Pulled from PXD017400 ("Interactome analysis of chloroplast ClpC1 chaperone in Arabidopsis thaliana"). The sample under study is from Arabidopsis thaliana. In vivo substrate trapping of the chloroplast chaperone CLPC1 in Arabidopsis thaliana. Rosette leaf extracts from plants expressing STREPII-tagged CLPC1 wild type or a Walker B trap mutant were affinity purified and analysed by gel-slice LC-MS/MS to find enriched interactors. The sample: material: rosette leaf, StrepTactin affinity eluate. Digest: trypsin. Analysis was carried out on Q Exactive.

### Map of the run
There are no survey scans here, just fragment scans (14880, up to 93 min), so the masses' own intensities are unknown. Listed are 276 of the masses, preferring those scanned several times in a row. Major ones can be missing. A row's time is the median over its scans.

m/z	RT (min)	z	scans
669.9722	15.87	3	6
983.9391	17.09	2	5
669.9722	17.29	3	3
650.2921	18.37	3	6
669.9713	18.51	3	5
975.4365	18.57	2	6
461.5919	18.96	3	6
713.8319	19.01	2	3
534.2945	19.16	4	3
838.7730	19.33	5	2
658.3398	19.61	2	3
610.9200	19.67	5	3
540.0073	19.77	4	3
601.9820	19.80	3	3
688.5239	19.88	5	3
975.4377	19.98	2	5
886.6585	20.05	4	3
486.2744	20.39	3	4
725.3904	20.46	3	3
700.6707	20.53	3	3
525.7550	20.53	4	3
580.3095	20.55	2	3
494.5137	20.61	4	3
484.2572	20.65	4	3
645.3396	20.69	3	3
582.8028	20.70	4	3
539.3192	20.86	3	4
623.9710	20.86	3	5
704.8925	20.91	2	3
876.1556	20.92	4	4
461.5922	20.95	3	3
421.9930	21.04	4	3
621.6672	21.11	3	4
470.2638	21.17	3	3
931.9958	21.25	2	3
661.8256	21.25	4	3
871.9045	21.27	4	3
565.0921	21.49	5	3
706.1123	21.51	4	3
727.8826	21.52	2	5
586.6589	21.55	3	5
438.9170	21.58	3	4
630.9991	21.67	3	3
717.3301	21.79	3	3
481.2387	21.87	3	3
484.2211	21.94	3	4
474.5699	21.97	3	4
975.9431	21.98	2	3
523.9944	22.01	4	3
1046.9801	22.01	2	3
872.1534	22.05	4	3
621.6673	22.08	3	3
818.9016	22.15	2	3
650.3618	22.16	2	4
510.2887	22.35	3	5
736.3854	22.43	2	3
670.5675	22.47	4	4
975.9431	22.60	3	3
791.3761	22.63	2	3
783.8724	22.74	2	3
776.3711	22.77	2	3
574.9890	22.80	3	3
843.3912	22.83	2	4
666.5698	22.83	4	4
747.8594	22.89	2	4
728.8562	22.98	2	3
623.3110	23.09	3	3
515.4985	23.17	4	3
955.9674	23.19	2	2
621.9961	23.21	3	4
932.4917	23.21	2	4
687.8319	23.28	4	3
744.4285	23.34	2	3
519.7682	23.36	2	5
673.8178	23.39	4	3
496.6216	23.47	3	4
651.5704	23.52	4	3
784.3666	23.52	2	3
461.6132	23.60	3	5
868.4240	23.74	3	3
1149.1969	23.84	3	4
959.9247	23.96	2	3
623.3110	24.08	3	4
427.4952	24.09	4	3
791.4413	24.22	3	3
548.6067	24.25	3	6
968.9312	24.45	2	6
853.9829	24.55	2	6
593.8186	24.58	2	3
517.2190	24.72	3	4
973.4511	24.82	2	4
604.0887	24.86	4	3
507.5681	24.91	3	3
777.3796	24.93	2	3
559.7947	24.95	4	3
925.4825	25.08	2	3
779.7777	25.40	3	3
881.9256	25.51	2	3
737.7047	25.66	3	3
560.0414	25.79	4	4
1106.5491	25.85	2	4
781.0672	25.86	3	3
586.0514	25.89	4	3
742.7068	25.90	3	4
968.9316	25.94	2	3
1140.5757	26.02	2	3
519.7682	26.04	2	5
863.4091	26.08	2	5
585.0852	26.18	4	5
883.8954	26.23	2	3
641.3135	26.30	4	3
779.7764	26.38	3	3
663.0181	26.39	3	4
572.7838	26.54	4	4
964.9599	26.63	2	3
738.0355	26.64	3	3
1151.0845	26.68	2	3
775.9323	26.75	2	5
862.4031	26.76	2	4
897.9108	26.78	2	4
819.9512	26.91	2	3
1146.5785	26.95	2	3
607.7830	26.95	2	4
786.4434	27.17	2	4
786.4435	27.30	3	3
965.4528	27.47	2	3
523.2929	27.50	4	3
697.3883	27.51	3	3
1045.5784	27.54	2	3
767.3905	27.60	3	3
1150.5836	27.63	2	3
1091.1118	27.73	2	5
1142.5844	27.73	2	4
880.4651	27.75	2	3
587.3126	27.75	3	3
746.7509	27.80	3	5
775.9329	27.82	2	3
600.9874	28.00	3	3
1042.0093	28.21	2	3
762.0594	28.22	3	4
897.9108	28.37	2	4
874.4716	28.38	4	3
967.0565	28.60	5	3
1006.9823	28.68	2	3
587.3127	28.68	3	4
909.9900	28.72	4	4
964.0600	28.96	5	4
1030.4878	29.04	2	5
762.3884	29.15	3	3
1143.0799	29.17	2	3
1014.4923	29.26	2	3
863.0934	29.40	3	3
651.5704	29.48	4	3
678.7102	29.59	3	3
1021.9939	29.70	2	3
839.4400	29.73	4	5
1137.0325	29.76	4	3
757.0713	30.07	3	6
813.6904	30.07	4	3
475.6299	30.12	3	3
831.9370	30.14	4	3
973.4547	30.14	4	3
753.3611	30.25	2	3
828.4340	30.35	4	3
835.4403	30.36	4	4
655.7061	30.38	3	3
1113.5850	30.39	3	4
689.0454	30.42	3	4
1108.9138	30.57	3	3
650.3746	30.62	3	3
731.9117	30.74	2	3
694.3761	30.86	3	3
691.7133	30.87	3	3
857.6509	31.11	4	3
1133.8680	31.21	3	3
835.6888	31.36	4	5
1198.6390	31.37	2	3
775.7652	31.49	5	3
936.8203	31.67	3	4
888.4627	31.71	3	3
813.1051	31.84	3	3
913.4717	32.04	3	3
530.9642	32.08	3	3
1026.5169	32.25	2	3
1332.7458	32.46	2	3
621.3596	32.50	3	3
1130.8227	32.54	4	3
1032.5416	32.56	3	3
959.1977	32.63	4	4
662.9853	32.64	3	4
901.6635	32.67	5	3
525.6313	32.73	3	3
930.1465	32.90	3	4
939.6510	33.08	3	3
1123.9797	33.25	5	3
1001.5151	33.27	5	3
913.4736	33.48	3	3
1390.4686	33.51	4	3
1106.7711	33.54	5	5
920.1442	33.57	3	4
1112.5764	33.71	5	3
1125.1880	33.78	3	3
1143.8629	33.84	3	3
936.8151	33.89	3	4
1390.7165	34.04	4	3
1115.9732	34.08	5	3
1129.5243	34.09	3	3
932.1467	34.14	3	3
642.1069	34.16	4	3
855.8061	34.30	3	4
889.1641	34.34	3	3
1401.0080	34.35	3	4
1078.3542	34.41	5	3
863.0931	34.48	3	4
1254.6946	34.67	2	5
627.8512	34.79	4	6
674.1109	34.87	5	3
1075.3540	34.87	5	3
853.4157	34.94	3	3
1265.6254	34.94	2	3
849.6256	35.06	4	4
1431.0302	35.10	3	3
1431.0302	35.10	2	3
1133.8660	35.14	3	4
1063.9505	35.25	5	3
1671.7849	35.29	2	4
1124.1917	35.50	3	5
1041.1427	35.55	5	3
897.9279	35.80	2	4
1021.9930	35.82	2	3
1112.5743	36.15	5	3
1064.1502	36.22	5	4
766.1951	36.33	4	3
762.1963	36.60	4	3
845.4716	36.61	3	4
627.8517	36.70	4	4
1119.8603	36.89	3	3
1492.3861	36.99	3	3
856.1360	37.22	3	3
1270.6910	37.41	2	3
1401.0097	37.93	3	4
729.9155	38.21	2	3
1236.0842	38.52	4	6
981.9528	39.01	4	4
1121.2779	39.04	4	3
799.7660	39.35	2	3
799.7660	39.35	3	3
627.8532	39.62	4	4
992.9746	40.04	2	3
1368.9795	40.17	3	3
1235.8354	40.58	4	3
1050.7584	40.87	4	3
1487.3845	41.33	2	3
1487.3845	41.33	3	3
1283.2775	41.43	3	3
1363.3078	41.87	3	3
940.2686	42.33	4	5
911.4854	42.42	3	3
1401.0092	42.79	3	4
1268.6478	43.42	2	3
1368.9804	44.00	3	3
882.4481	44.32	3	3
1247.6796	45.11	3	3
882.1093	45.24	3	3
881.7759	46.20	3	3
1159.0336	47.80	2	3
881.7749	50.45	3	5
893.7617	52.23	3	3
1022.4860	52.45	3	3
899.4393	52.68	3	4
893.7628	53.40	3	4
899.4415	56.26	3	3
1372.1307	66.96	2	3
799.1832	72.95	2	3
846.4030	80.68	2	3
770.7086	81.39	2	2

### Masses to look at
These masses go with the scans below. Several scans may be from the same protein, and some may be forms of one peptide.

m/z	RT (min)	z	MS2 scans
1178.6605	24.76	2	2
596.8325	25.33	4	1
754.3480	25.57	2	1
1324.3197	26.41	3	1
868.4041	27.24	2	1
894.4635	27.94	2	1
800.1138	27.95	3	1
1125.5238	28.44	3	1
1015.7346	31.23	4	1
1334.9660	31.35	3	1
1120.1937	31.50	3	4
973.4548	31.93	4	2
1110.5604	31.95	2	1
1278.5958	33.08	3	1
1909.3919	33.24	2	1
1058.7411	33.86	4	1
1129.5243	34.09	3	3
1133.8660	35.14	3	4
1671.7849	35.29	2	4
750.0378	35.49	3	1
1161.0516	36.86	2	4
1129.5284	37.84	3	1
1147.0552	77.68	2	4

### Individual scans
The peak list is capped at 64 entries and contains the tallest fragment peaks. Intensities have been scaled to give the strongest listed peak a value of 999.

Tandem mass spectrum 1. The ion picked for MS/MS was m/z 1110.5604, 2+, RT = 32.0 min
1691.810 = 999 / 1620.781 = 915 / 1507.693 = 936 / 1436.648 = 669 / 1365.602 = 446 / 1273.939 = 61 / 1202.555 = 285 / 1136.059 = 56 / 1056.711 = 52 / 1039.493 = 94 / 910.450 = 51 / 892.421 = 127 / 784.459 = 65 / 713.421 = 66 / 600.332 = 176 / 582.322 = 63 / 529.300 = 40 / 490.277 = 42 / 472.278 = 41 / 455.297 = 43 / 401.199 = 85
Best hit: SELAKALAAYYFGSEEAMIR 90%
Source protein: Chaperone protein ClpC1, chloroplastic (CLPC1, Q9FI56) (or a close relative)
Annotated peaks:
m/z 401.199: b(4)+
m/z 490.277: y(4)+
m/z 529.300: b(5)+
m/z 582.322: b(6)-H2O+
m/z 600.332: b(6)+
m/z 713.421: b(7)+
m/z 784.459: b(8)+
m/z 892.421: y(8)+
m/z 910.450: y(16)++
m/z 1039.493: y(9)+
m/z 1202.555: y(10)+
m/z 1365.602: y(11)+
m/z 1436.648: y(12)+
m/z 1507.693: y(13)+
m/z 1620.781: y(14)+
m/z 1691.810: y(15)+

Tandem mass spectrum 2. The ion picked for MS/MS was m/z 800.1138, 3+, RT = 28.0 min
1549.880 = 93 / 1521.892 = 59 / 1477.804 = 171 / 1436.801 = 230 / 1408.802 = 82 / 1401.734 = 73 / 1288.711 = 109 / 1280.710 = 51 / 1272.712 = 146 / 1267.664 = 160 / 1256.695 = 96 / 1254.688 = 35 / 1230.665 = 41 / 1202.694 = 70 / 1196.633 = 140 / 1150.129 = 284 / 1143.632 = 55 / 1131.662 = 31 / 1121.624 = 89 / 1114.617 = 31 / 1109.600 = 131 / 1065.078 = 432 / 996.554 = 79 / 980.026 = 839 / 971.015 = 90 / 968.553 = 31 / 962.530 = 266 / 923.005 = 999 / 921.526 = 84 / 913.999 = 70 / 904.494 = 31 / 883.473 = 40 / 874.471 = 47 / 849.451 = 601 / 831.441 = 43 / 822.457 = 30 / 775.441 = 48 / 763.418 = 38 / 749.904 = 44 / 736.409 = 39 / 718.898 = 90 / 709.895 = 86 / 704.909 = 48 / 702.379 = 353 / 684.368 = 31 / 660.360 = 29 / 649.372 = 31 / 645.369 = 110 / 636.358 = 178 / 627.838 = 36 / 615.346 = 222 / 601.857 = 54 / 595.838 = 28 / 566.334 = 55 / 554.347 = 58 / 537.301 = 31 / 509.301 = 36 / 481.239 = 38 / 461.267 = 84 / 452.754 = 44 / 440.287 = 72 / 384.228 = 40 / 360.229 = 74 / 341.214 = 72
Best hit: VGLK[+42.0106]NPNRPIASFIFSGPTGVGK 99%
Source protein: Chaperone protein ClpC1, chloroplastic (CLPC1, Q9FI56) (or a close relative)
Annotated peaks:
m/z 360.229: y(4)+
m/z 440.287: b(4)+
m/z 452.754: b(8)-NH3++
m/z 461.267: y(5)+
m/z 537.301: b(5)-NH3+
m/z 566.334: b(10)++
m/z 601.857: b(11)++
m/z 615.346: y(7)+
m/z 636.358: b(12)-H2O++
m/z 645.369: b(12)++
m/z 684.368: y(8)-H2O+
m/z 702.379: y(8)+
m/z 709.895: b(13)-H2O++
m/z 718.898: b(13)++
m/z 775.441: b(14)++
m/z 831.441: y(9)-H2O+
m/z 849.451: y(9)+
m/z 874.471: y(17)++
m/z 904.494: b(8)-NH3+
m/z 913.999: y(18)-H2O++
m/z 921.526: b(8)+
m/z 923.005: y(18)++
m/z 962.530: y(10)+
m/z 971.015: y(19)-H2O++
m/z 980.026: y(19)++
m/z 1065.078: y(20)++
m/z 1109.600: y(11)+
m/z 1121.624: y(21)++
m/z 1131.662: b(10)+
m/z 1150.129: y(22)++
m/z 1196.633: y(12)+
m/z 1202.694: b(11)+
m/z 1267.664: y(13)+
m/z 1272.712: b(12)-NH3+
m/z 1408.802: a(13)+
m/z 1436.801: b(13)+
m/z 1477.804: y(15)+
m/z 1521.892: a(14)+
m/z 1549.880: b(14)+

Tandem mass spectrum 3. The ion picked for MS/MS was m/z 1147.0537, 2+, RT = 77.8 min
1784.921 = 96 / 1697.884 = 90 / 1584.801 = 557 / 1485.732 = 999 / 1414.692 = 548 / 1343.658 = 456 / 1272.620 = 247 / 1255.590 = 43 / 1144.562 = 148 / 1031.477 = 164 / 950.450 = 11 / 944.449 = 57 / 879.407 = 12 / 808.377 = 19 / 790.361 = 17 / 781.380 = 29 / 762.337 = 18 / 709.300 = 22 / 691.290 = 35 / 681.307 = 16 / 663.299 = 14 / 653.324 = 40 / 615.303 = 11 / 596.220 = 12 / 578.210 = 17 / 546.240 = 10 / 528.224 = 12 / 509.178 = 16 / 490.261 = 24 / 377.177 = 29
Best hit: YTDESLVAAAQLSYQYISDR 99%
Source protein: Chaperone protein ClpC1, chloroplastic (CLPC1, Q9FI56)
Annotated peaks:
m/z 377.177: y(3)+
m/z 490.261: y(4)+
m/z 578.210: b(5)-H2O+
m/z 596.220: b(5)+
m/z 653.324: y(5)+
m/z 681.307: a(6)+
m/z 691.290: b(6)-H2O+
m/z 709.300: b(6)+
m/z 781.380: y(6)+
m/z 790.361: b(7)-H2O+
m/z 808.377: b(7)+
m/z 879.407: b(8)+
m/z 944.449: y(7)+
m/z 950.450: b(9)+
m/z 1031.477: y(8)+
m/z 1144.562: y(9)+
m/z 1255.590: y(10)-NH3+
m/z 1272.620: y(10)+
m/z 1343.658: y(11)+
m/z 1414.692: y(12)+
m/z 1485.732: y(13)+
m/z 1584.801: y(14)+
m/z 1697.884: y(15)+
m/z 1784.921: y(16)+

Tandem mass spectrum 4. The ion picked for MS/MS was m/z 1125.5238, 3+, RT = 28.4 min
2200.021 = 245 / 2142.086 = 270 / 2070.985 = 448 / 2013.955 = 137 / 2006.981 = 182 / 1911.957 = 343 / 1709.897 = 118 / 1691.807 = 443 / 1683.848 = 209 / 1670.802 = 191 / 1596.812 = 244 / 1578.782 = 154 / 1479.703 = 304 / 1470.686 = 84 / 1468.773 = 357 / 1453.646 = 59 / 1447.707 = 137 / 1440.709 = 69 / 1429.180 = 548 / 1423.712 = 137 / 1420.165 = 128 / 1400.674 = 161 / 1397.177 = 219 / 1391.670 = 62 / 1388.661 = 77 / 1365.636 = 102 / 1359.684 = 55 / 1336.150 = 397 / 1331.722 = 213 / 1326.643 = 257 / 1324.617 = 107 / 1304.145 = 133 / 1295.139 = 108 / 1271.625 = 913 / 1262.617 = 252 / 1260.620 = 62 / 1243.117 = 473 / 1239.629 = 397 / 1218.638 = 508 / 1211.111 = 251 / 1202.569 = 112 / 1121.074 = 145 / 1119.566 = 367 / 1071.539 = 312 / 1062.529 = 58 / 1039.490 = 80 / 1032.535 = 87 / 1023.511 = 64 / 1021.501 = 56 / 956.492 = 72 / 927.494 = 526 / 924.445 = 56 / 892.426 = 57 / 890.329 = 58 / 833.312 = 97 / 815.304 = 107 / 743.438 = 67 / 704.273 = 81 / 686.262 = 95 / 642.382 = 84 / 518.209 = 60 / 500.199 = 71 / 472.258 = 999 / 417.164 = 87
Best hit: AESETGEEGPM[+15.9949]VTESDIQHIVSSW[+15.9949]TGIPVEK 75%
Source protein: Chaperone protein ClpC1, chloroplastic (CLPC1, Q9FI56), if the peptide is right
Annotated peaks:
m/z 417.164: b(4)+
m/z 500.199: b(5)-H2O+
m/z 518.209: b(5)+
m/z 642.382: y(6)+
m/z 686.262: b(7)-H2O+
m/z 704.273: b(7)+
m/z 815.304: b(8)-H2O+
m/z 833.312: b(8)+
m/z 890.329: b(9)+
m/z 927.494: y(8)-H2O+
m/z 956.492: y(17)++
m/z 1032.535: y(9)+
m/z 1062.529: y(19)-H2O++
m/z 1071.539: y(19)++
m/z 1119.566: y(10)+
m/z 1121.074: y(20)++
m/z 1211.111: y(22)-CH4SO++
m/z 1218.638: y(11)+
m/z 1239.629: y(23)-CH4SO++
m/z 1243.117: y(22)++
m/z 1262.617: y(23)-H2O++
m/z 1271.625: y(23)++
m/z 1304.145: y(24)-CH4SO++
m/z 1331.722: y(12)+
m/z 1336.150: y(24)++
m/z 1391.670: y(25)-H2O++
m/z 1397.177: y(26)-CH4SO++
m/z 1400.674: y(25)++
m/z 1420.165: y(26)-H2O++
m/z 1429.180: y(26)++
m/z 1447.707: y(27)-CH4SO++
m/z 1468.773: y(13)+
m/z 1470.686: y(27)-H2O++
m/z 1479.703: y(27)++
m/z 2142.086: y(19)+

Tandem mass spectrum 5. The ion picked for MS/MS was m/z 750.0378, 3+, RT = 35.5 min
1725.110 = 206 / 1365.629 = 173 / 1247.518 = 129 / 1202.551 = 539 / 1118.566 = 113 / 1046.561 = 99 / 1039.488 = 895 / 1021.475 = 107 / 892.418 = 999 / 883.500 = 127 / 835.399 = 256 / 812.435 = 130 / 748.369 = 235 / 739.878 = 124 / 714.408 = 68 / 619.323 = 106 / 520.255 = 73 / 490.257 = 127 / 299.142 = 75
Best hit: SELAK[+27.9949]ALAAYYFGSEEAMIR 20%; [+27.9949]-SELAKALAAYYFGSEEAMIR 10%; S[+27.9949]ELAKALAAYYFGSEEAMIR 10%
Positional isomers that this scan does not fully resolve.
Source protein: Chaperone protein ClpC1, chloroplastic (CLPC1, Q9FI56) (or a close relative), if the peptide is right
Annotated peaks, taking the likeliest candidate:
m/z 520.255: y(9)++
m/z 619.323: y(5)+
m/z 748.369: y(6)+
m/z 835.399: y(7)+
m/z 883.500: b(9)+
m/z 892.418: y(8)+
m/z 1021.475: y(9)-H2O+
m/z 1039.488: y(9)+
m/z 1046.561: b(10)+
m/z 1202.551: y(10)+
m/z 1365.629: y(11)+

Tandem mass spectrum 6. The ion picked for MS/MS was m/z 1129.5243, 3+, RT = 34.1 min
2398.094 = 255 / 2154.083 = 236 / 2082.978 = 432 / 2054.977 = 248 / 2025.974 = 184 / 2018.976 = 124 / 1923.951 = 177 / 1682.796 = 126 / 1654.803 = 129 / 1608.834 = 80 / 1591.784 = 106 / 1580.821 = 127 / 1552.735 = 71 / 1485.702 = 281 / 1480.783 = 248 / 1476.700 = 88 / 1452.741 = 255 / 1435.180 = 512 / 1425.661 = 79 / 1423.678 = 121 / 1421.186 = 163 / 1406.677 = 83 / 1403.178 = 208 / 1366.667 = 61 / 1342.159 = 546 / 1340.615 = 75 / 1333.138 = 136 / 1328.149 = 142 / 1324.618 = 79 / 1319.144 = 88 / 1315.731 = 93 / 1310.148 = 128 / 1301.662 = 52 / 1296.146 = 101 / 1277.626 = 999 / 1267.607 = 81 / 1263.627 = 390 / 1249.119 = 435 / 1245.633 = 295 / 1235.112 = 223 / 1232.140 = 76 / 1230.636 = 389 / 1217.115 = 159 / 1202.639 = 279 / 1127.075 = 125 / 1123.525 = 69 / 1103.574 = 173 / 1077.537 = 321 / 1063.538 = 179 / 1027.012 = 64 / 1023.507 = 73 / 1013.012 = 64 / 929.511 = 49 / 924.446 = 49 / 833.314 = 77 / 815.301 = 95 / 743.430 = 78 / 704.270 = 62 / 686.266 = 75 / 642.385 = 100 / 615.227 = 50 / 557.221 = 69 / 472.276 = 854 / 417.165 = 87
Best hit: not identified

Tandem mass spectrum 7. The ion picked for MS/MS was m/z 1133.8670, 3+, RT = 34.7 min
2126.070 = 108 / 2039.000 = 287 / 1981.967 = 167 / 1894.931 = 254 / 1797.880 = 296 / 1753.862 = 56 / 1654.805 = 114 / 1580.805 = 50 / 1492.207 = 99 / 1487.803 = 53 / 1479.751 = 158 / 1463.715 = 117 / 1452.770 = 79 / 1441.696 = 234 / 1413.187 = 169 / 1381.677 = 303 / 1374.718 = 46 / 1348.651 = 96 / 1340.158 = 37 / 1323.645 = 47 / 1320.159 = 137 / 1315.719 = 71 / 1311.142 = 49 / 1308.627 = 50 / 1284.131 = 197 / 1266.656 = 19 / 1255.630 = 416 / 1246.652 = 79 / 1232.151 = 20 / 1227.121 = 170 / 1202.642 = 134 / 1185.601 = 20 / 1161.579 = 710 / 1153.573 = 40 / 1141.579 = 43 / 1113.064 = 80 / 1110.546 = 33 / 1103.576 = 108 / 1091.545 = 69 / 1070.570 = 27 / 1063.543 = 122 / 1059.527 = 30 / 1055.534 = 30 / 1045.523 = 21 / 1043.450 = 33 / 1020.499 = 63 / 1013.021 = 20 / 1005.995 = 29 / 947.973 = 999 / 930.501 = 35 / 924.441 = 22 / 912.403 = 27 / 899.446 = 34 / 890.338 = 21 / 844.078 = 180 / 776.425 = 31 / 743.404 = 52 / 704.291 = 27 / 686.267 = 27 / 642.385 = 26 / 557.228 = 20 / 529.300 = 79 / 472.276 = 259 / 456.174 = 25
Best hit: AESE[+57.0215]TGEEGPMVTESDIQHIVSSWTGIPVEK 30%; AE[+57.0215]SETGEEGPMVTESDIQHIVSSWTGIPVEK 25%; AESETGEE[+57.0215]GPMVTESDIQHIVSSWTGIPVEK 10%; AESETGE[+57.0215]EGPMVTESDIQHIVSSWTGIPVEK 5%
Positional isomers that this scan does not fully resolve.
Source protein: Chaperone protein ClpC1, chloroplastic (CLPC1, Q9FI56), if the peptide is right
Annotated peaks, taking the likeliest candidate:
m/z 456.174: b(4)-H2O+
m/z 472.276: y(4)+
m/z 557.228: b(5)-H2O+
m/z 642.385: y(6)+
m/z 890.338: b(8)+
m/z 1013.021: y(18)++
m/z 1063.543: y(19)++
m/z 1103.576: y(10)+
m/z 1113.064: y(20)++
m/z 1185.601: y(11)-NH3+
m/z 1202.642: y(11)+
m/z 1227.121: y(22)++
m/z 1255.630: y(23)++
m/z 1311.142: y(24)-H2O++
m/z 1315.719: y(12)+
m/z 1320.159: y(24)++
m/z 1413.187: y(26)++
m/z 1452.770: y(13)+
m/z 1463.715: y(27)++
m/z 2126.070: y(19)+

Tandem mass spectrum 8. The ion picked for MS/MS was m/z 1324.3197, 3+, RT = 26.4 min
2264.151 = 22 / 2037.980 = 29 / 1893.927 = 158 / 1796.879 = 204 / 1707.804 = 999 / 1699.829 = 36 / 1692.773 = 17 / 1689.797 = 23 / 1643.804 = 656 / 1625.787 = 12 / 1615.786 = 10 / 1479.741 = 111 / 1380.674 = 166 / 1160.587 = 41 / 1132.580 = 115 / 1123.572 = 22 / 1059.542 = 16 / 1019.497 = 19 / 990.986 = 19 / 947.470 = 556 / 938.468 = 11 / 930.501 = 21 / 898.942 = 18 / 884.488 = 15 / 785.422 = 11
Best hit: LDMSEFM[+15.9949]ERHTVSKLIGSPPGYVGYTEGGQLTEAVR 45%; LDM[+15.9949]SEFMERHTVSKLIGSPPGYVGYTEGGQLTEAVR 40%
Positional isomers that this scan does not fully resolve.
Source protein: Chaperone protein ClpC1, chloroplastic (CLPC1, Q9FI56) (or a close relative)
Annotated peaks, taking the likeliest candidate:
m/z 898.942: y(17)++
m/z 930.501: y(9)+
m/z 938.468: y(18)-H2O++
m/z 947.470: y(18)++
m/z 990.986: y(19)++
m/z 1019.497: y(20)++
m/z 1059.542: y(10)+
m/z 1123.572: y(22)-H2O++
m/z 1132.580: y(22)++
m/z 1160.587: y(11)+
m/z 1380.674: y(13)+
m/z 1479.741: y(14)+
m/z 1625.787: y(15)-NH3+
m/z 1699.829: y(16)+
m/z 1796.879: y(17)+
m/z 1893.927: y(18)+
m/z 2037.980: y(20)+
m/z 2264.151: y(22)+

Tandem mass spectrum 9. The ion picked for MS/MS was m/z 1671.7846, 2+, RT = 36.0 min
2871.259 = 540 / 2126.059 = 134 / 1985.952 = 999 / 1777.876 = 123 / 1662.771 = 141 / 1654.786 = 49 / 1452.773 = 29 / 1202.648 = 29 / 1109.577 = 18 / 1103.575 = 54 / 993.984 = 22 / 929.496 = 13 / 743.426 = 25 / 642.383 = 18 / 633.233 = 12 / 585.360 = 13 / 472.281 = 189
Best hit: AESETGEEGPMVTESDIQHIVSSWTGIPVEK 90%
Source protein: Chaperone protein ClpC1, chloroplastic (CLPC1, Q9FI56)
Annotated peaks:
m/z 472.281: y(4)+
m/z 585.360: y(5)+
m/z 642.383: y(6)+
m/z 743.426: y(7)+
m/z 929.496: y(8)+
m/z 1103.575: y(10)+
m/z 1202.648: y(11)+
m/z 1452.773: y(13)+
m/z 1662.771: parent-H2O++
m/z 2126.059: y(19)+
m/z 2871.259: b(27)+

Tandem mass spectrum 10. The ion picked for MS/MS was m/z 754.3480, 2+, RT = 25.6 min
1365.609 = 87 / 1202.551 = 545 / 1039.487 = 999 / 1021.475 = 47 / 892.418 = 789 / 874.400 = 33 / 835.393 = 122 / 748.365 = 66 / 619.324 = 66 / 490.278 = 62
Relative to scan 1, the neutral mass is about 712.42 Da lighter. The peaks in common include scan 1's y(4)+, y(8)+, y(9)+, y(10)+ and y(11)+.
Best hit: AAYYFGSEEAMIR 99%
Source protein: Chaperone protein ClpC1, chloroplastic (CLPC1, Q9FI56) (or a close relative)
Annotated peaks:
m/z 490.278: y(4)+
m/z 619.324: y(5)+
m/z 748.365: y(6)+
m/z 835.393: y(7)+
m/z 874.400: y(8)-H2O+
m/z 892.418: y(8)+
m/z 1021.475: y(9)-H2O+
m/z 1039.487: y(9)+
m/z 1202.551: y(10)+
m/z 1365.609: y(11)+

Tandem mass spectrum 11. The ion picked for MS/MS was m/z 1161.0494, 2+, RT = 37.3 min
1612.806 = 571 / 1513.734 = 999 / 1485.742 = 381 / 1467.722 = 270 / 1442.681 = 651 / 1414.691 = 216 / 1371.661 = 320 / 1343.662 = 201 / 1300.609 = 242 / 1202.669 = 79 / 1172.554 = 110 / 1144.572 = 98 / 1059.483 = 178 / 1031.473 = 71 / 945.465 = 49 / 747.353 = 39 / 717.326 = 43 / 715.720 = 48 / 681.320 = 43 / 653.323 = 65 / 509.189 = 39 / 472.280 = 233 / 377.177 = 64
Against scan 3, this peptide measures about 27.99 Da heavier. The peaks in common include that scan's y(3)+ and y(5)+. Shifted by that mass: that scan's y(8)+ to 1059.483, y(9)+ to 1172.554, y(10)+ to 1300.609, y(11)+ to 1371.661, y(12)+ to 1442.681.
Best hit: YTDESLVAAAQLS[+27.9949]YQYISDR 65%; YTDESLVAAAQLSYQYIS[+27.9949]DR 15%
Positional isomers that this scan does not fully resolve.
Source protein: Chaperone protein ClpC1, chloroplastic (CLPC1, Q9FI56), if the peptide is right
Annotated peaks, taking the likeliest candidate:
m/z 377.177: y(3)+
m/z 509.189: b(4)+
m/z 653.323: y(5)+
m/z 1059.483: y(8)+
m/z 1172.554: y(9)+
m/z 1300.609: y(10)+
m/z 1371.661: y(11)+
m/z 1442.681: y(12)+
m/z 1513.734: y(13)+
m/z 1612.806: y(14)+

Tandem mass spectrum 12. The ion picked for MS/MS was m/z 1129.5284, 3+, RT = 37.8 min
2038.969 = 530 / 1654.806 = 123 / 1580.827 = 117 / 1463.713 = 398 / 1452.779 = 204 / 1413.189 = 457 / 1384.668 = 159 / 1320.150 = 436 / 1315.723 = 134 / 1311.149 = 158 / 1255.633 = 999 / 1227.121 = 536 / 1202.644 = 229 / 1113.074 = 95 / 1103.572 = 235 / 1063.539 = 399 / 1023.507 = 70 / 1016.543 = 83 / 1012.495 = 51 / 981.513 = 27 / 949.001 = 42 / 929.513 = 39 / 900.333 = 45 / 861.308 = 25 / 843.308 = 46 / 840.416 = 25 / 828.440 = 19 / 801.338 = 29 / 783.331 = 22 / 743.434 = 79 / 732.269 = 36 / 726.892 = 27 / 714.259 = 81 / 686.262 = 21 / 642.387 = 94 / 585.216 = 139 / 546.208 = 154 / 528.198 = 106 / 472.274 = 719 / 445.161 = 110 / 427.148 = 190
Relative to scan 9, this peptide measures about 44.01 Da heavier. Shared peaks include scan 9's y(4)+, y(6)+, y(7)+, y(8)+, y(10)+, y(11)+ and y(13)+.
Best hit: [+27.9949]-AESETGEEGPM[+15.9949]VTESDIQHIVSSWTGIPVEK 85%
Source protein: Chaperone protein ClpC1, chloroplastic (CLPC1, Q9FI56)
Annotated peaks:
m/z 427.148: b(4)-H2O+
m/z 445.161: b(4)+
m/z 472.274: y(4)+
m/z 528.198: b(5)-H2O+
m/z 546.208: b(5)+
m/z 585.216: b(6)-H2O+
m/z 642.387: y(6)+
m/z 714.259: b(7)-H2O+
m/z 726.892: y(13)++
m/z 732.269: b(7)+
m/z 743.434: y(7)+
m/z 843.308: b(8)-H2O+
m/z 861.308: b(8)+
m/z 900.333: b(9)-H2O+
m/z 929.513: y(8)+
m/z 1016.543: y(9)+
m/z 1063.539: y(19)++
m/z 1103.572: y(10)+
m/z 1113.074: y(20)++
m/z 1202.644: y(11)+
m/z 1315.723: y(12)+
m/z 1452.779: y(13)+
m/z 1580.827: y(14)+

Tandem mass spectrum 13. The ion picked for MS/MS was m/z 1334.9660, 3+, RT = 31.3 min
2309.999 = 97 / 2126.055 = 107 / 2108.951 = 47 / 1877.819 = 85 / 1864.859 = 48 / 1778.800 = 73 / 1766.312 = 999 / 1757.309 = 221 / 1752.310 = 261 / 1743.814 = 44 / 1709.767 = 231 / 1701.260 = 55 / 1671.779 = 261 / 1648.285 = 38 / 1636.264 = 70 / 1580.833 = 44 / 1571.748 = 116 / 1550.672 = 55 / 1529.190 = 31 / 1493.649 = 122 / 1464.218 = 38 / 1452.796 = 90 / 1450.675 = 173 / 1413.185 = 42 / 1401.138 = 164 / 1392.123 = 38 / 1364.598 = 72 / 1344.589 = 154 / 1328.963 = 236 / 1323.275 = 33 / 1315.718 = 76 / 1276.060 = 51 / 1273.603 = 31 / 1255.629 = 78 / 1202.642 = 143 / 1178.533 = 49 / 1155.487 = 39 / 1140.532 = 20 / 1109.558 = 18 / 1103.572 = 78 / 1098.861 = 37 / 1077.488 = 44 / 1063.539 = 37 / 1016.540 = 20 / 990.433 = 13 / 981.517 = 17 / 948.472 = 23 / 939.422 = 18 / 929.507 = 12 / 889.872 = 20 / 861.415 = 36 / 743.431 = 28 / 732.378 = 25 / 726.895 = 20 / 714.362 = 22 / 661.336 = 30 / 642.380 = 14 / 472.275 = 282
Relative to scan 9, the neutral mass is about 660.32 Da heavier. Shared peaks include scan 9's y(4)+, y(6)+, y(7)+, y(8)+, y(10)+, y(11)+, y(13)+ and y(19)+.
Best hit: GKEMSKAESETGEEGPMVTESDIQHIVSSWTGIPVEK 99%
Source protein: Chaperone protein ClpC1, chloroplastic (CLPC1, Q9FI56)
Annotated peaks:
m/z 472.275: y(4)+
m/z 642.380: y(6)+
m/z 661.336: b(6)+
m/z 714.362: b(7)-H2O+
m/z 726.895: y(13)++
m/z 732.378: b(7)+
m/z 743.431: y(7)+
m/z 861.415: b(8)+
m/z 889.872: b(17)++
m/z 929.507: y(8)+
m/z 939.422: b(18)++
m/z 1016.540: y(9)+
m/z 1063.539: y(19)++
m/z 1077.488: b(10)+
m/z 1103.572: y(10)+
m/z 1155.487: b(22)++
m/z 1178.533: b(11)+
m/z 1202.642: y(11)+
m/z 1255.629: y(23)++
m/z 1276.060: b(24)++
m/z 1315.718: y(12)+
m/z 1328.963: parent-H2O+++
m/z 1344.589: b(25)++
m/z 1364.598: b(13)+
m/z 1392.123: b(26)-H2O++
m/z 1401.138: b(26)++
m/z 1413.185: y(26)++
m/z 1450.675: b(27)++
m/z 1452.796: y(13)+
m/z 1493.649: b(14)+
m/z 1529.190: b(29)-NH3++
m/z 1550.672: b(15)+
m/z 1571.748: y(29)++
m/z 1580.833: y(14)+
m/z 1636.264: y(30)++
m/z 1671.779: y(31)++
m/z 1701.260: b(32)-NH3++
m/z 1709.767: b(32)++
m/z 1757.309: b(33)-H2O++
m/z 1766.312: b(33)++
m/z 1877.819: b(18)+
m/z 2126.055: y(19)+
m/z 2309.999: b(22)+

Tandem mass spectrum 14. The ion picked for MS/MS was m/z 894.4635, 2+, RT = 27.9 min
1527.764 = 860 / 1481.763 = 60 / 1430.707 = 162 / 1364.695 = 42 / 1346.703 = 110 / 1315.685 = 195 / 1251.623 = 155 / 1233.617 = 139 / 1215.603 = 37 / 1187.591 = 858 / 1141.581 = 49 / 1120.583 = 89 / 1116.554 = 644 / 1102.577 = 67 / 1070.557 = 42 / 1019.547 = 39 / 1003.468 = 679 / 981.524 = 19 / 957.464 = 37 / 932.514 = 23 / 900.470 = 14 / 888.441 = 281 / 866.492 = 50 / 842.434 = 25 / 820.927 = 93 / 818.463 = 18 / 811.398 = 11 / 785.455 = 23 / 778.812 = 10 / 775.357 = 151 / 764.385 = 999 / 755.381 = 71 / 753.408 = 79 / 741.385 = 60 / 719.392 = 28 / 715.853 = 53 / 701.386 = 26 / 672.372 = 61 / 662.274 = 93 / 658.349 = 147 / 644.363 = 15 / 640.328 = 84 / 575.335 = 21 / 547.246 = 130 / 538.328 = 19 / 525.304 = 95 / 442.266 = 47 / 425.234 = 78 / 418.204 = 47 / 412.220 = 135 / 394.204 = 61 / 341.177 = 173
Best hit: FLPDKAIDLIDEAGS[+27.9949]R 85%
Source protein: Chaperone protein ClpC1, chloroplastic (CLPC1, Q9FI56) (or a close relative)
Annotated peaks:
m/z 412.220: int. PDKA
m/z 418.204: y(4)+
m/z 525.304: int. PDKAI
m/z 547.246: y(5)+
m/z 640.328: int. PDKAID
m/z 658.349: y(12)++
m/z 662.274: y(6)+
m/z 672.372: b(6)+
m/z 715.853: y(13)++
m/z 741.385: b(14)-NH3++
m/z 755.381: y(14)-H2O++
m/z 764.385: y(14)++
m/z 775.357: y(7)+
m/z 785.455: b(7)+
m/z 820.927: y(15)++
m/z 888.441: y(8)+
m/z 1003.468: y(9)+
m/z 1116.554: y(10)+
m/z 1187.591: y(11)+
m/z 1315.685: y(12)+
m/z 1430.707: y(13)+
m/z 1481.763: b(14)-NH3+
m/z 1527.764: y(14)+

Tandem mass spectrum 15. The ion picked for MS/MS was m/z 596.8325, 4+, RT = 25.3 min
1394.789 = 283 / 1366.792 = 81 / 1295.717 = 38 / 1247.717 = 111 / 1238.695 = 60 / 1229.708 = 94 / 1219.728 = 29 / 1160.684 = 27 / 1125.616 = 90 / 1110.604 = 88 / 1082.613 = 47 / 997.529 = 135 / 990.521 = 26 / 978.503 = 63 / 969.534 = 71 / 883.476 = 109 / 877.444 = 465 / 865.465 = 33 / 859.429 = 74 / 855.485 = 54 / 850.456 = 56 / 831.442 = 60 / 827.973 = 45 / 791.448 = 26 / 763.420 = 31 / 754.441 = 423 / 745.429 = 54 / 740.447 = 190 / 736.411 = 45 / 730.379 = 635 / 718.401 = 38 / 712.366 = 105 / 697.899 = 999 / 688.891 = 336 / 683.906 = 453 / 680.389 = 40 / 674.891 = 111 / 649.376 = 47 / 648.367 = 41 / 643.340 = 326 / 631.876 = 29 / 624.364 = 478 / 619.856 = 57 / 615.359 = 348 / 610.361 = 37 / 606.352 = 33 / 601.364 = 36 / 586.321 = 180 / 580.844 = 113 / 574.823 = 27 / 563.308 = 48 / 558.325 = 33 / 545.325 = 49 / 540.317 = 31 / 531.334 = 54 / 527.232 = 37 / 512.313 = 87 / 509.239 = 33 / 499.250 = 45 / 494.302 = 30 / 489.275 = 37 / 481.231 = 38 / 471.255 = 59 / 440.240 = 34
Best hit: VGLKNPNRPIASFIFSGPT[+27.9949]GVGK 85%
Source protein: Chaperone protein ClpC1, chloroplastic (CLPC1, Q9FI56) (or a close relative)
Annotated peaks:
m/z 471.255: y(5)-H2O+
m/z 489.275: y(5)+
m/z 494.302: b(5)-H2O+
m/z 512.313: b(5)+
m/z 545.325: b(10)++
m/z 580.844: b(11)++
m/z 586.321: y(6)+
m/z 615.359: b(12)-H2O++
m/z 624.364: b(12)++
m/z 643.340: y(7)+
m/z 649.376: int. PNRPIA
m/z 688.891: b(13)-H2O++
m/z 697.899: b(13)++
m/z 712.366: y(8)-H2O+
m/z 730.379: y(8)+
m/z 745.429: b(14)-H2O++
m/z 754.441: b(14)++
m/z 827.973: b(15)++
m/z 831.442: y(16)++
m/z 859.429: y(9)-H2O+
m/z 877.444: y(9)+
m/z 990.521: y(10)+
m/z 1110.604: b(22)-H2O++
m/z 1160.684: b(11)+
m/z 1219.728: a(12)+
m/z 1229.708: b(12)-H2O+
m/z 1247.717: b(12)+
m/z 1366.792: a(13)+
m/z 1394.789: b(13)+

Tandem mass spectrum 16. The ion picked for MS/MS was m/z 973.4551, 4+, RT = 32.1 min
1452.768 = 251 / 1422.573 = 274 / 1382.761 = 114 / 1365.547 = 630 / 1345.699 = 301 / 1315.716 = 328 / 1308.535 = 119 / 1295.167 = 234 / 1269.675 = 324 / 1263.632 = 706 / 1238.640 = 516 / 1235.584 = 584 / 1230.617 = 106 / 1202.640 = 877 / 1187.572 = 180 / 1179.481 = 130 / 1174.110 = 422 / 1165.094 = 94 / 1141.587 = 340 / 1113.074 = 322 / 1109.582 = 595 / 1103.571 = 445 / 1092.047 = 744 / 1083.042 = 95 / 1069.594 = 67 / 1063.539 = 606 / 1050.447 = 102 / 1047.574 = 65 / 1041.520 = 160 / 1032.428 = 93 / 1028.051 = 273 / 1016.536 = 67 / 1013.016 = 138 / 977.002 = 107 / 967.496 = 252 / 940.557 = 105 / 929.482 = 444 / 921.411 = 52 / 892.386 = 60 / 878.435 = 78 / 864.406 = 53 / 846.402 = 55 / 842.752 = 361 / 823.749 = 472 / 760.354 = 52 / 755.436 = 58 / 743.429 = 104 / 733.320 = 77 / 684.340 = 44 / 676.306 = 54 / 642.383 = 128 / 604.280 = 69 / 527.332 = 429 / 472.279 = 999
Best hit: EMSKAESETGEE[+57.0215]GPM[+15.9949]VTESDIQHIVSSWTGIPVEK 25%; EMSK[+57.0215]AESETGEEGPM[+15.9949]VTESDIQHIVSSWTGIPVEK 25%; E[+57.0215]MSKAESETGEEGPM[+15.9949]VTESDIQHIVSSWTGIPVEK 5%
Positional isomers that this scan does not fully resolve.
Source protein: Chaperone protein ClpC1, chloroplastic (CLPC1, Q9FI56), if the peptide is right
Annotated peaks, taking the likeliest candidate:
m/z 472.279: y(4)+
m/z 642.383: y(6)+
m/z 676.306: b(6)+
m/z 743.429: y(7)+
m/z 823.749: y(22)+++
m/z 842.752: y(23)+++
m/z 1013.016: y(18)++
m/z 1016.536: y(9)+
m/z 1032.428: b(10)-H2O+
m/z 1050.447: b(10)+
m/z 1063.539: y(19)++
m/z 1103.571: y(10)+
m/z 1113.074: y(20)++
m/z 1179.481: b(11)+
m/z 1202.640: y(11)+
m/z 1263.632: y(23)++
m/z 1315.716: y(12)+
m/z 1365.547: b(12)+
m/z 1422.573: b(13)+
m/z 1452.768: y(13)+

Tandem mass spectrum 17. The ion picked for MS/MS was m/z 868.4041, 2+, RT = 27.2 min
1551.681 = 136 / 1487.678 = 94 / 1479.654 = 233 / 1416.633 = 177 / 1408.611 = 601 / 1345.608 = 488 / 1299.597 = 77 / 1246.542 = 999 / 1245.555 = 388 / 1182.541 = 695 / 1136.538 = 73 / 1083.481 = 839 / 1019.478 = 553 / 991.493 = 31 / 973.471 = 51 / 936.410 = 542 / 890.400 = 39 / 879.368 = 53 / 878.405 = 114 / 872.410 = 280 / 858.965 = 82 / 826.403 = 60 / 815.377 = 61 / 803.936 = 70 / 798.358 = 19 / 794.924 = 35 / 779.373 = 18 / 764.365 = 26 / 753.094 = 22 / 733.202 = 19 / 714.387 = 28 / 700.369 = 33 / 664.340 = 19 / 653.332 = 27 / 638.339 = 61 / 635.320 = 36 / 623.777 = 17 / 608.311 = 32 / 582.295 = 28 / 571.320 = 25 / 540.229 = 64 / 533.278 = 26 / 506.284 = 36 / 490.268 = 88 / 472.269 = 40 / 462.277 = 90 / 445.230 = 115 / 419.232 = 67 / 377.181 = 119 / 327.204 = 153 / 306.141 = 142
Best hit: ALAAYYFGS[+27.9949]EEAM[+15.9949]IR 85%
Source protein: Chaperone protein ClpC1, chloroplastic (CLPC1, Q9FI56) (or a close relative)
Annotated peaks:
m/z 327.204: b(4)+
m/z 419.232: int. LAAY
m/z 490.268: b(5)+
m/z 571.320: y(5)-CH4SO+
m/z 623.777: y(10)++
m/z 635.320: y(5)+
m/z 653.332: b(6)+
m/z 700.369: y(6)-CH4SO+
m/z 764.365: y(6)+
m/z 872.410: y(8)-CH4SO+
m/z 936.410: y(8)+
m/z 1019.478: y(9)-CH4SO+
m/z 1083.481: y(9)+
m/z 1182.541: y(10)-CH4SO+
m/z 1246.542: y(10)+
m/z 1345.608: y(11)-CH4SO+
m/z 1487.678: y(13)-CH4SO+
m/z 1551.681: y(13)+

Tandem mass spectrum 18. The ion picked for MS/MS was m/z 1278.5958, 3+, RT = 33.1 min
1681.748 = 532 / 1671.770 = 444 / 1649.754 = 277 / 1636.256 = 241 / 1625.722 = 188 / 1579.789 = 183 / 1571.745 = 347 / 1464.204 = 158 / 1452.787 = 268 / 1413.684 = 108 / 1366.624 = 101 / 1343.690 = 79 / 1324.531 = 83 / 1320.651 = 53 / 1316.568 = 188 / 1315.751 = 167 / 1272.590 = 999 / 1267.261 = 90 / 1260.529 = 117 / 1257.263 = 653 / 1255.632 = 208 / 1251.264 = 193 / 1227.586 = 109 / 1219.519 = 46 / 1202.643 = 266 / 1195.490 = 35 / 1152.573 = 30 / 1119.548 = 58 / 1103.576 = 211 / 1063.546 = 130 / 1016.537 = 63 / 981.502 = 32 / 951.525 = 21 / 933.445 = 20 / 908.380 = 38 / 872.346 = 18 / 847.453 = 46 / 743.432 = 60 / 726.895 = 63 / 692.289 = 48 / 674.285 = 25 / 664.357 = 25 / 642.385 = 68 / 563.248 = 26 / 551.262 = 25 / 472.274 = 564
Compared with scan 13, this peptide measures about 169.11 Da lighter. The peaks in common include scan 13's y(11)+, y(13)+, y(13)++, y(19)++, y(23)++, y(29)++, y(30)++ and y(31)++. Moved by the same mass, divided by the ion's charge: scan 13's b(8)+ to 692.289 (b(6)+ here), b(10)+ to 908.380 (b(8)+ here), b(13)+ to 1195.490 (b(11)+ here), b(14)+ to 1324.531 (b(12)+ here), b(26)++ to 1316.568 (b(24)++ here).
Best hit: EM[+15.9949]SKAESETGEEGPMVTESDIQHIVSSWTGIPVEK 90%
Source protein: Chaperone protein ClpC1, chloroplastic (CLPC1, Q9FI56)
Annotated peaks:
m/z 472.274: y(4)+
m/z 563.248: b(5)+
m/z 642.385: y(6)+
m/z 674.285: b(6)-H2O+
m/z 692.289: b(6)+
m/z 726.895: y(13)++
m/z 743.432: y(7)+
m/z 847.453: y(15)++
m/z 908.380: b(8)+
m/z 1016.537: y(9)+
m/z 1063.546: y(19)++
m/z 1103.576: y(10)+
m/z 1195.490: b(11)+
m/z 1202.643: y(11)+
m/z 1255.632: y(23)++
m/z 1257.263: parent-CH4SO+++
m/z 1260.529: b(12)-CH4SO+
m/z 1272.590: parent-H2O+++
m/z 1315.751: y(12)+
m/z 1316.568: b(24)++
m/z 1324.531: b(12)+
m/z 1452.787: y(13)+
m/z 1571.745: y(29)++
m/z 1636.256: y(30)++
m/z 1671.770: y(31)++
m/z 1681.748: b(31)++

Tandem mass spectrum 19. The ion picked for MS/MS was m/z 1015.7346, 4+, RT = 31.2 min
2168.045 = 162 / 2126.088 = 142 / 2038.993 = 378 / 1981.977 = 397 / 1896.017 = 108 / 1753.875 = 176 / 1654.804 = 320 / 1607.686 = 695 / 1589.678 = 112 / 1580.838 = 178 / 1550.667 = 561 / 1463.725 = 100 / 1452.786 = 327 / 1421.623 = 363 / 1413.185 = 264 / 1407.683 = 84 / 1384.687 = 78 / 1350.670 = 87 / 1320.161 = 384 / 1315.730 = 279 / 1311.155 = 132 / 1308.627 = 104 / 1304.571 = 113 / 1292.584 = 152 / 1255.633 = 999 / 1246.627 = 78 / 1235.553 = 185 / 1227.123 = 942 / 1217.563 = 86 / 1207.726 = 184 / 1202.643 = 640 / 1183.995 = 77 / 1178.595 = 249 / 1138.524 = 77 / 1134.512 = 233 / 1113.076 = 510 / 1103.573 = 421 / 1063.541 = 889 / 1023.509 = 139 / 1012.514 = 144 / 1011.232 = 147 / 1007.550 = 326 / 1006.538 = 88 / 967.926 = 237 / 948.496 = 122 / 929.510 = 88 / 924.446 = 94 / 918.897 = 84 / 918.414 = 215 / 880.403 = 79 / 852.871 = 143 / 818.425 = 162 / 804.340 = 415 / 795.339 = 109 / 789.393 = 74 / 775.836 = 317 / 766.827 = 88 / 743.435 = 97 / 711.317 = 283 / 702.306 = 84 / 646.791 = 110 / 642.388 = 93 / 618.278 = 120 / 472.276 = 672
Best hit: GKEMSK[+57.0215]AESETGEEGPMVTESDIQHIVSSWTGIPVEK 30%; GK[+57.0215]EMSKAESETGEEGPMVTESDIQHIVSSWTGIPVEK 30%; GKE[+57.0215]MSKAESETGEEGPMVTESDIQHIVSSWTGIPVEK 5%
Positional isomers that this scan does not fully resolve.
Source protein: Chaperone protein ClpC1, chloroplastic (CLPC1, Q9FI56), if the peptide is right
Annotated peaks, taking the likeliest candidate:
m/z 472.276: y(4)+
m/z 618.278: b(11)++
m/z 642.388: y(6)+
m/z 646.791: b(12)++
m/z 702.306: b(13)-H2O++
m/z 711.317: b(13)++
m/z 743.435: y(7)+
m/z 766.827: b(14)-H2O++
m/z 775.836: b(14)++
m/z 789.393: b(7)+
m/z 795.339: b(15)-H2O++
m/z 804.340: b(15)++
m/z 818.425: y(22)+++
m/z 852.871: b(16)++
m/z 929.510: y(8)+
m/z 948.496: y(17)++
m/z 967.926: b(18)++
m/z 1011.232: parent-H2O++++
m/z 1063.541: y(19)++
m/z 1103.573: y(10)+
m/z 1113.076: y(20)++
m/z 1134.512: b(10)+
m/z 1178.595: y(21)++
m/z 1183.995: b(22)++
m/z 1202.643: y(11)+
m/z 1227.123: y(22)++
m/z 1235.553: b(11)+
m/z 1246.627: y(23)-H2O++
m/z 1255.633: y(23)++
m/z 1292.584: b(12)+
m/z 1304.571: b(24)++
m/z 1311.155: y(24)-H2O++
m/z 1315.730: y(12)+
m/z 1320.161: y(24)++
m/z 1384.687: y(25)++
m/z 1413.185: y(26)++
m/z 1421.623: b(13)+
m/z 1452.786: y(13)+
m/z 1463.725: y(27)++
m/z 1550.667: b(14)+
m/z 1580.838: y(14)+
m/z 1589.678: b(15)-H2O+
m/z 1607.686: b(15)+
m/z 2126.088: y(19)+

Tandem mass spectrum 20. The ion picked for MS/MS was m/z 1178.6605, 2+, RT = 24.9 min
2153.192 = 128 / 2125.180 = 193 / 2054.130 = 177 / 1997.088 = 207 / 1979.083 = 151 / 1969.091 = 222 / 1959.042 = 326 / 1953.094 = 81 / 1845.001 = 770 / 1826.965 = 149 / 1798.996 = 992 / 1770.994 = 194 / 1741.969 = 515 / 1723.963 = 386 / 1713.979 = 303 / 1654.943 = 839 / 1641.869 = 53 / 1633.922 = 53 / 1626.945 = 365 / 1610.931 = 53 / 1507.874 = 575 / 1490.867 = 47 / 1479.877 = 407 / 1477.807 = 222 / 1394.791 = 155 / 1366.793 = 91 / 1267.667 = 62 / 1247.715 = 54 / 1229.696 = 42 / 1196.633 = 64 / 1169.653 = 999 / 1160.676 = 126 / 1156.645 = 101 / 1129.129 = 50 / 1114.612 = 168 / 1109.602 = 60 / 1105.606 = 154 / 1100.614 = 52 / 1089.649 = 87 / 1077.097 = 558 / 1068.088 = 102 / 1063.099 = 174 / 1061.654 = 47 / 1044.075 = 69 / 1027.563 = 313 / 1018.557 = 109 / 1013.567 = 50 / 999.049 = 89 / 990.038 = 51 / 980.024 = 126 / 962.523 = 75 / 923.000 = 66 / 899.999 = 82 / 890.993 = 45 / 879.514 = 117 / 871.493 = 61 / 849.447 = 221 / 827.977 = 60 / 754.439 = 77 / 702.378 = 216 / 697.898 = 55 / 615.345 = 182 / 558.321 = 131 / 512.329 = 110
Relative to scan 15, the neutral mass is about 27.99 Da lighter. Recurring here: scan 15's b(11)+, b(12)+, b(13)+, b(13)++, b(14)++ and b(15)++. Moved by the same mass: that scan's y(6)+ to 558.321, y(7)+ to 615.345, y(8)+ to 702.378, y(9)+ to 849.447, y(10)+ to 962.523.
Best hit: VGLKNPNRPIASFIFSGPTGVGK 99%
Source protein: Chaperone protein ClpC1, chloroplastic (CLPC1, Q9FI56) (or a close relative)
Annotated peaks:
m/z 558.321: y(6)+
m/z 615.345: y(7)+
m/z 697.898: b(13)++
m/z 702.378: y(8)+
m/z 754.439: b(14)++
m/z 827.977: b(15)++
m/z 849.447: y(9)+
m/z 871.493: b(16)++
m/z 879.514: b(8)+
m/z 890.993: b(17)-H2O++
m/z 899.999: b(17)++
m/z 923.000: y(18)++
m/z 962.523: y(10)+
m/z 980.024: y(19)++
m/z 990.038: b(19)-H2O++
m/z 999.049: b(19)++
m/z 1018.557: b(20)-H2O++
m/z 1027.563: b(20)++
m/z 1044.075: y(20)++
m/z 1061.654: a(10)+
m/z 1068.088: b(21)-H2O++
m/z 1077.097: b(21)++
m/z 1089.649: b(10)+
m/z 1100.614: y(21)++
m/z 1105.606: b(22)++
m/z 1109.602: y(11)+
m/z 1129.129: y(22)++
m/z 1160.676: b(11)+
m/z 1169.653: parent-H2O++
m/z 1196.633: y(12)+
m/z 1229.696: b(12)-H2O+
m/z 1247.715: b(12)+
m/z 1267.667: y(13)+
m/z 1366.793: a(13)+
m/z 1394.791: b(13)+
m/z 1477.807: y(15)+
m/z 1479.877: a(14)+
m/z 1490.867: b(14)-NH3+
m/z 1507.874: b(14)+
m/z 1626.945: a(15)+
m/z 1633.922: y(16)+
m/z 1654.943: b(15)+
m/z 1713.979: a(16)+
m/z 1723.963: b(16)-H2O+
m/z 1741.969: b(16)+
m/z 1770.994: a(17)+
m/z 1798.996: b(17)+
m/z 1826.965: y(18)-H2O+
m/z 1845.001: y(18)+
m/z 1959.042: y(19)+
m/z 1969.091: a(19)+
m/z 1979.083: b(19)-H2O+
m/z 1997.088: b(19)+
m/z 2054.130: b(20)+
m/z 2125.180: a(21)+
m/z 2153.192: b(21)+

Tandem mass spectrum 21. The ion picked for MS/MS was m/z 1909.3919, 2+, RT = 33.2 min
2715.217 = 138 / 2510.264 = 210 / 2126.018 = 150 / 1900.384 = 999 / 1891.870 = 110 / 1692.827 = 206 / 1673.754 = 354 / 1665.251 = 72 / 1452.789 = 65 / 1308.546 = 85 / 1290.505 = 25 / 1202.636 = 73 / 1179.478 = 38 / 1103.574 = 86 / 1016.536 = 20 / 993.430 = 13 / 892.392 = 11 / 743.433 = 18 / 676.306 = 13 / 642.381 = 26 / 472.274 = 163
Against scan 18, the neutral mass is about 16.00 Da lighter. The peaks in common include scan 18's y(4)+, y(6)+, y(7)+, y(9)+, y(10)+, y(11)+ and y(13)+. Shifted by that mass, divided by the ion's charge: scan 18's b(6)+ to 676.306, b(11)+ to 1179.478, b(12)+ to 1308.546, b(31)++ to 1673.754.
Best hit: EMSKAESETGEEGPMVTESDIQHIVSSWTGIPVEK 90%
Source protein: Chaperone protein ClpC1, chloroplastic (CLPC1, Q9FI56)
Annotated peaks:
m/z 472.274: y(4)+
m/z 642.381: y(6)+
m/z 676.306: b(6)+
m/z 743.433: y(7)+
m/z 993.430: b(9)+
m/z 1016.536: y(9)+
m/z 1103.574: y(10)+
m/z 1179.478: b(11)+
m/z 1202.636: y(11)+
m/z 1290.505: b(12)-H2O+
m/z 1308.546: b(12)+
m/z 1452.789: y(13)+
m/z 1665.251: b(31)-NH3++
m/z 1673.754: b(31)++
m/z 1900.384: parent-H2O++
m/z 2510.264: y(23)+
m/z 2715.217: b(25)+

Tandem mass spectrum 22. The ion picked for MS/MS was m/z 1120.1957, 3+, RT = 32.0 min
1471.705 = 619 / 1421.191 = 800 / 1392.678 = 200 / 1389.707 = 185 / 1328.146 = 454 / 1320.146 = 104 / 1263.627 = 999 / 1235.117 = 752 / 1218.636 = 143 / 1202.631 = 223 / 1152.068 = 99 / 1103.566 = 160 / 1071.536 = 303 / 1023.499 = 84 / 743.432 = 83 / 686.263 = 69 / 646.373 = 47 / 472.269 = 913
Compared with scan 9, the neutral mass is about 16.01 Da heavier. Recurring here: that scan's y(4)+, y(7)+, y(10)+ and y(11)+.
Best hit: AESETGEEGPM[+15.9949]VTESDIQHIVSSWTGIPVEK 80%; AESETGEEGPMVTESDIQH[+15.9949]IVSSWTGIPVEK 10%
Positional isomers that this scan does not fully resolve.
Source protein: Chaperone protein ClpC1, chloroplastic (CLPC1, Q9FI56)
Annotated peaks, taking the likeliest candidate:
m/z 472.269: y(4)+
m/z 686.263: b(7)-H2O+
m/z 743.432: y(7)+
m/z 1103.566: y(10)+
m/z 1202.631: y(11)+
m/z 1235.117: y(22)++
m/z 1263.627: y(23)++
m/z 1328.146: y(24)++
m/z 1392.678: y(25)++
m/z 1421.191: y(26)++
m/z 1471.705: y(27)++

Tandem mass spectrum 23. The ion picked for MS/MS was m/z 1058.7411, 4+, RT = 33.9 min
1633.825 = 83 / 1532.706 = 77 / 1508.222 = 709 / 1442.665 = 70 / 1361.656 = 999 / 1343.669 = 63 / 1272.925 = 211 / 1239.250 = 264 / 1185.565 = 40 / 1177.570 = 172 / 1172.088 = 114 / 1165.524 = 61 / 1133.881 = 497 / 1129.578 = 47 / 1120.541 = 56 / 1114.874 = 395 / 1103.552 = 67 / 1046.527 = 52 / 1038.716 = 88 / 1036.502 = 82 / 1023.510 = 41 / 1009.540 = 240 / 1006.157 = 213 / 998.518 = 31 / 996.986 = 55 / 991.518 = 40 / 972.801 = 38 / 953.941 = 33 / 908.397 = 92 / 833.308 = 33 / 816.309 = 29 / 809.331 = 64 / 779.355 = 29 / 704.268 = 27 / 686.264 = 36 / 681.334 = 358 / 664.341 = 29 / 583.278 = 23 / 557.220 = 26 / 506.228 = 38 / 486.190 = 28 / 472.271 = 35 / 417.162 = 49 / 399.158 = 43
Best hit: AESETGEEGPMVTESDIQHIVSSWTGIPVEKVSTDESDR 90%
Source protein: Chaperone protein ClpC1, chloroplastic (CLPC1, Q9FI56)
Annotated peaks:
m/z 399.158: b(4)-H2O+
m/z 417.162: b(4)+
m/z 506.228: y(4)+
m/z 557.220: b(6)-H2O+
m/z 583.278: y(10)++
m/z 681.334: y(12)++
m/z 686.264: b(7)-H2O+
m/z 704.268: b(7)+
m/z 809.331: y(7)+
m/z 833.308: b(8)+
m/z 908.397: y(8)+
m/z 996.986: y(18)++
m/z 1036.502: y(9)+
m/z 1046.527: y(19)++
m/z 1114.874: y(30)+++
m/z 1133.881: y(31)+++
m/z 1165.524: y(10)+
m/z 1343.669: y(12)-H2O+
m/z 1361.656: y(12)+
m/z 1508.222: y(27)++

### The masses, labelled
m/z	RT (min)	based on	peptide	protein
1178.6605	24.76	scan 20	VGLKNPNRPIASFIFSGPTGVGK	CLPC1 (or a close relative)
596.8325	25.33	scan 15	VGLKNPNRPIASFIFSGPT[+27.9949]GVGK	CLPC1 (or a close relative)
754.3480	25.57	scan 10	AAYYFGSEEAMIR	CLPC1 (or a close relative)
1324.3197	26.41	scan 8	LDMSEFM[+15.9949]ERHTVSKLIGSPPGYVGYTEGGQLTEAVR (site uncertain)	CLPC1 (or a close relative)
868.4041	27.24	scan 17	ALAAYYFGS[+27.9949]EEAM[+15.9949]IR	CLPC1 (or a close relative)
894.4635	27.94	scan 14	FLPDKAIDLIDEAGS[+27.9949]R	CLPC1 (or a close relative)
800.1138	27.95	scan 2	VGLK[+42.0106]NPNRPIASFIFSGPTGVGK	CLPC1 (or a close relative)
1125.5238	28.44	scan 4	AESETGEEGPM[+15.9949]VTESDIQHIVSSW[+15.9949]TGIPVEK (uncertain)	CLPC1, if the peptide is right
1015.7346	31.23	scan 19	GKEMSK[+57.0215]AESETGEEGPMVTESDIQHIVSSWTGIPVEK (only a guess)	CLPC1, if the peptide is right
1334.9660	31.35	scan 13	GKEMSKAESETGEEGPMVTESDIQHIVSSWTGIPVEK	CLPC1
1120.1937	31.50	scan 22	AESETGEEGPM[+15.9949]VTESDIQHIVSSWTGIPVEK (site uncertain)	CLPC1
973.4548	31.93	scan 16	EMSKAESETGEE[+57.0215]GPM[+15.9949]VTESDIQHIVSSWTGIPVEK (only a guess)	CLPC1, if the peptide is right
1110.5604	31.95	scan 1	SELAKALAAYYFGSEEAMIR	CLPC1 (or a close relative)
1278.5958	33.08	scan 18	EM[+15.9949]SKAESETGEEGPMVTESDIQHIVSSWTGIPVEK	CLPC1
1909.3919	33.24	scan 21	EMSKAESETGEEGPMVTESDIQHIVSSWTGIPVEK	CLPC1
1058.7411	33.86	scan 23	AESETGEEGPMVTESDIQHIVSSWTGIPVEKVSTDESDR	CLPC1
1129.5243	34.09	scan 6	unlabelled	-
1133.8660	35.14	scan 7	AESE[+57.0215]TGEEGPMVTESDIQHIVSSWTGIPVEK (only a guess)	CLPC1, if the peptide is right
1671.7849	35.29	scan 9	AESETGEEGPMVTESDIQHIVSSWTGIPVEK	CLPC1
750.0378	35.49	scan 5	SELAK[+27.9949]ALAAYYFGSEEAMIR (only a guess)	CLPC1 (or a close relative), if the peptide is right
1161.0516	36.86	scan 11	YTDESLVAAAQLS[+27.9949]YQYISDR (uncertain)	CLPC1, if the peptide is right
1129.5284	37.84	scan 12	[+27.9949]-AESETGEEGPM[+15.9949]VTESDIQHIVSSWTGIPVEK	CLPC1
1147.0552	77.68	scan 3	YTDESLVAAAQLSYQYISDR	CLPC1

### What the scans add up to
- Scans 1, 2, 3, 8, 9, 10, 12, 13, 14, 15, 17, 18, 20, 21, 22 and 23: 11 peptides of Chaperone protein ClpC1, chloroplastic (CLPC1, Q9FI56). These scans cover residues 460-495, 554-598 and 629-707 of its 929 residues. 6 of the peptides could also come from a close relative. Scans 4, 5, 7, 11, 16 and 19 may belong here too.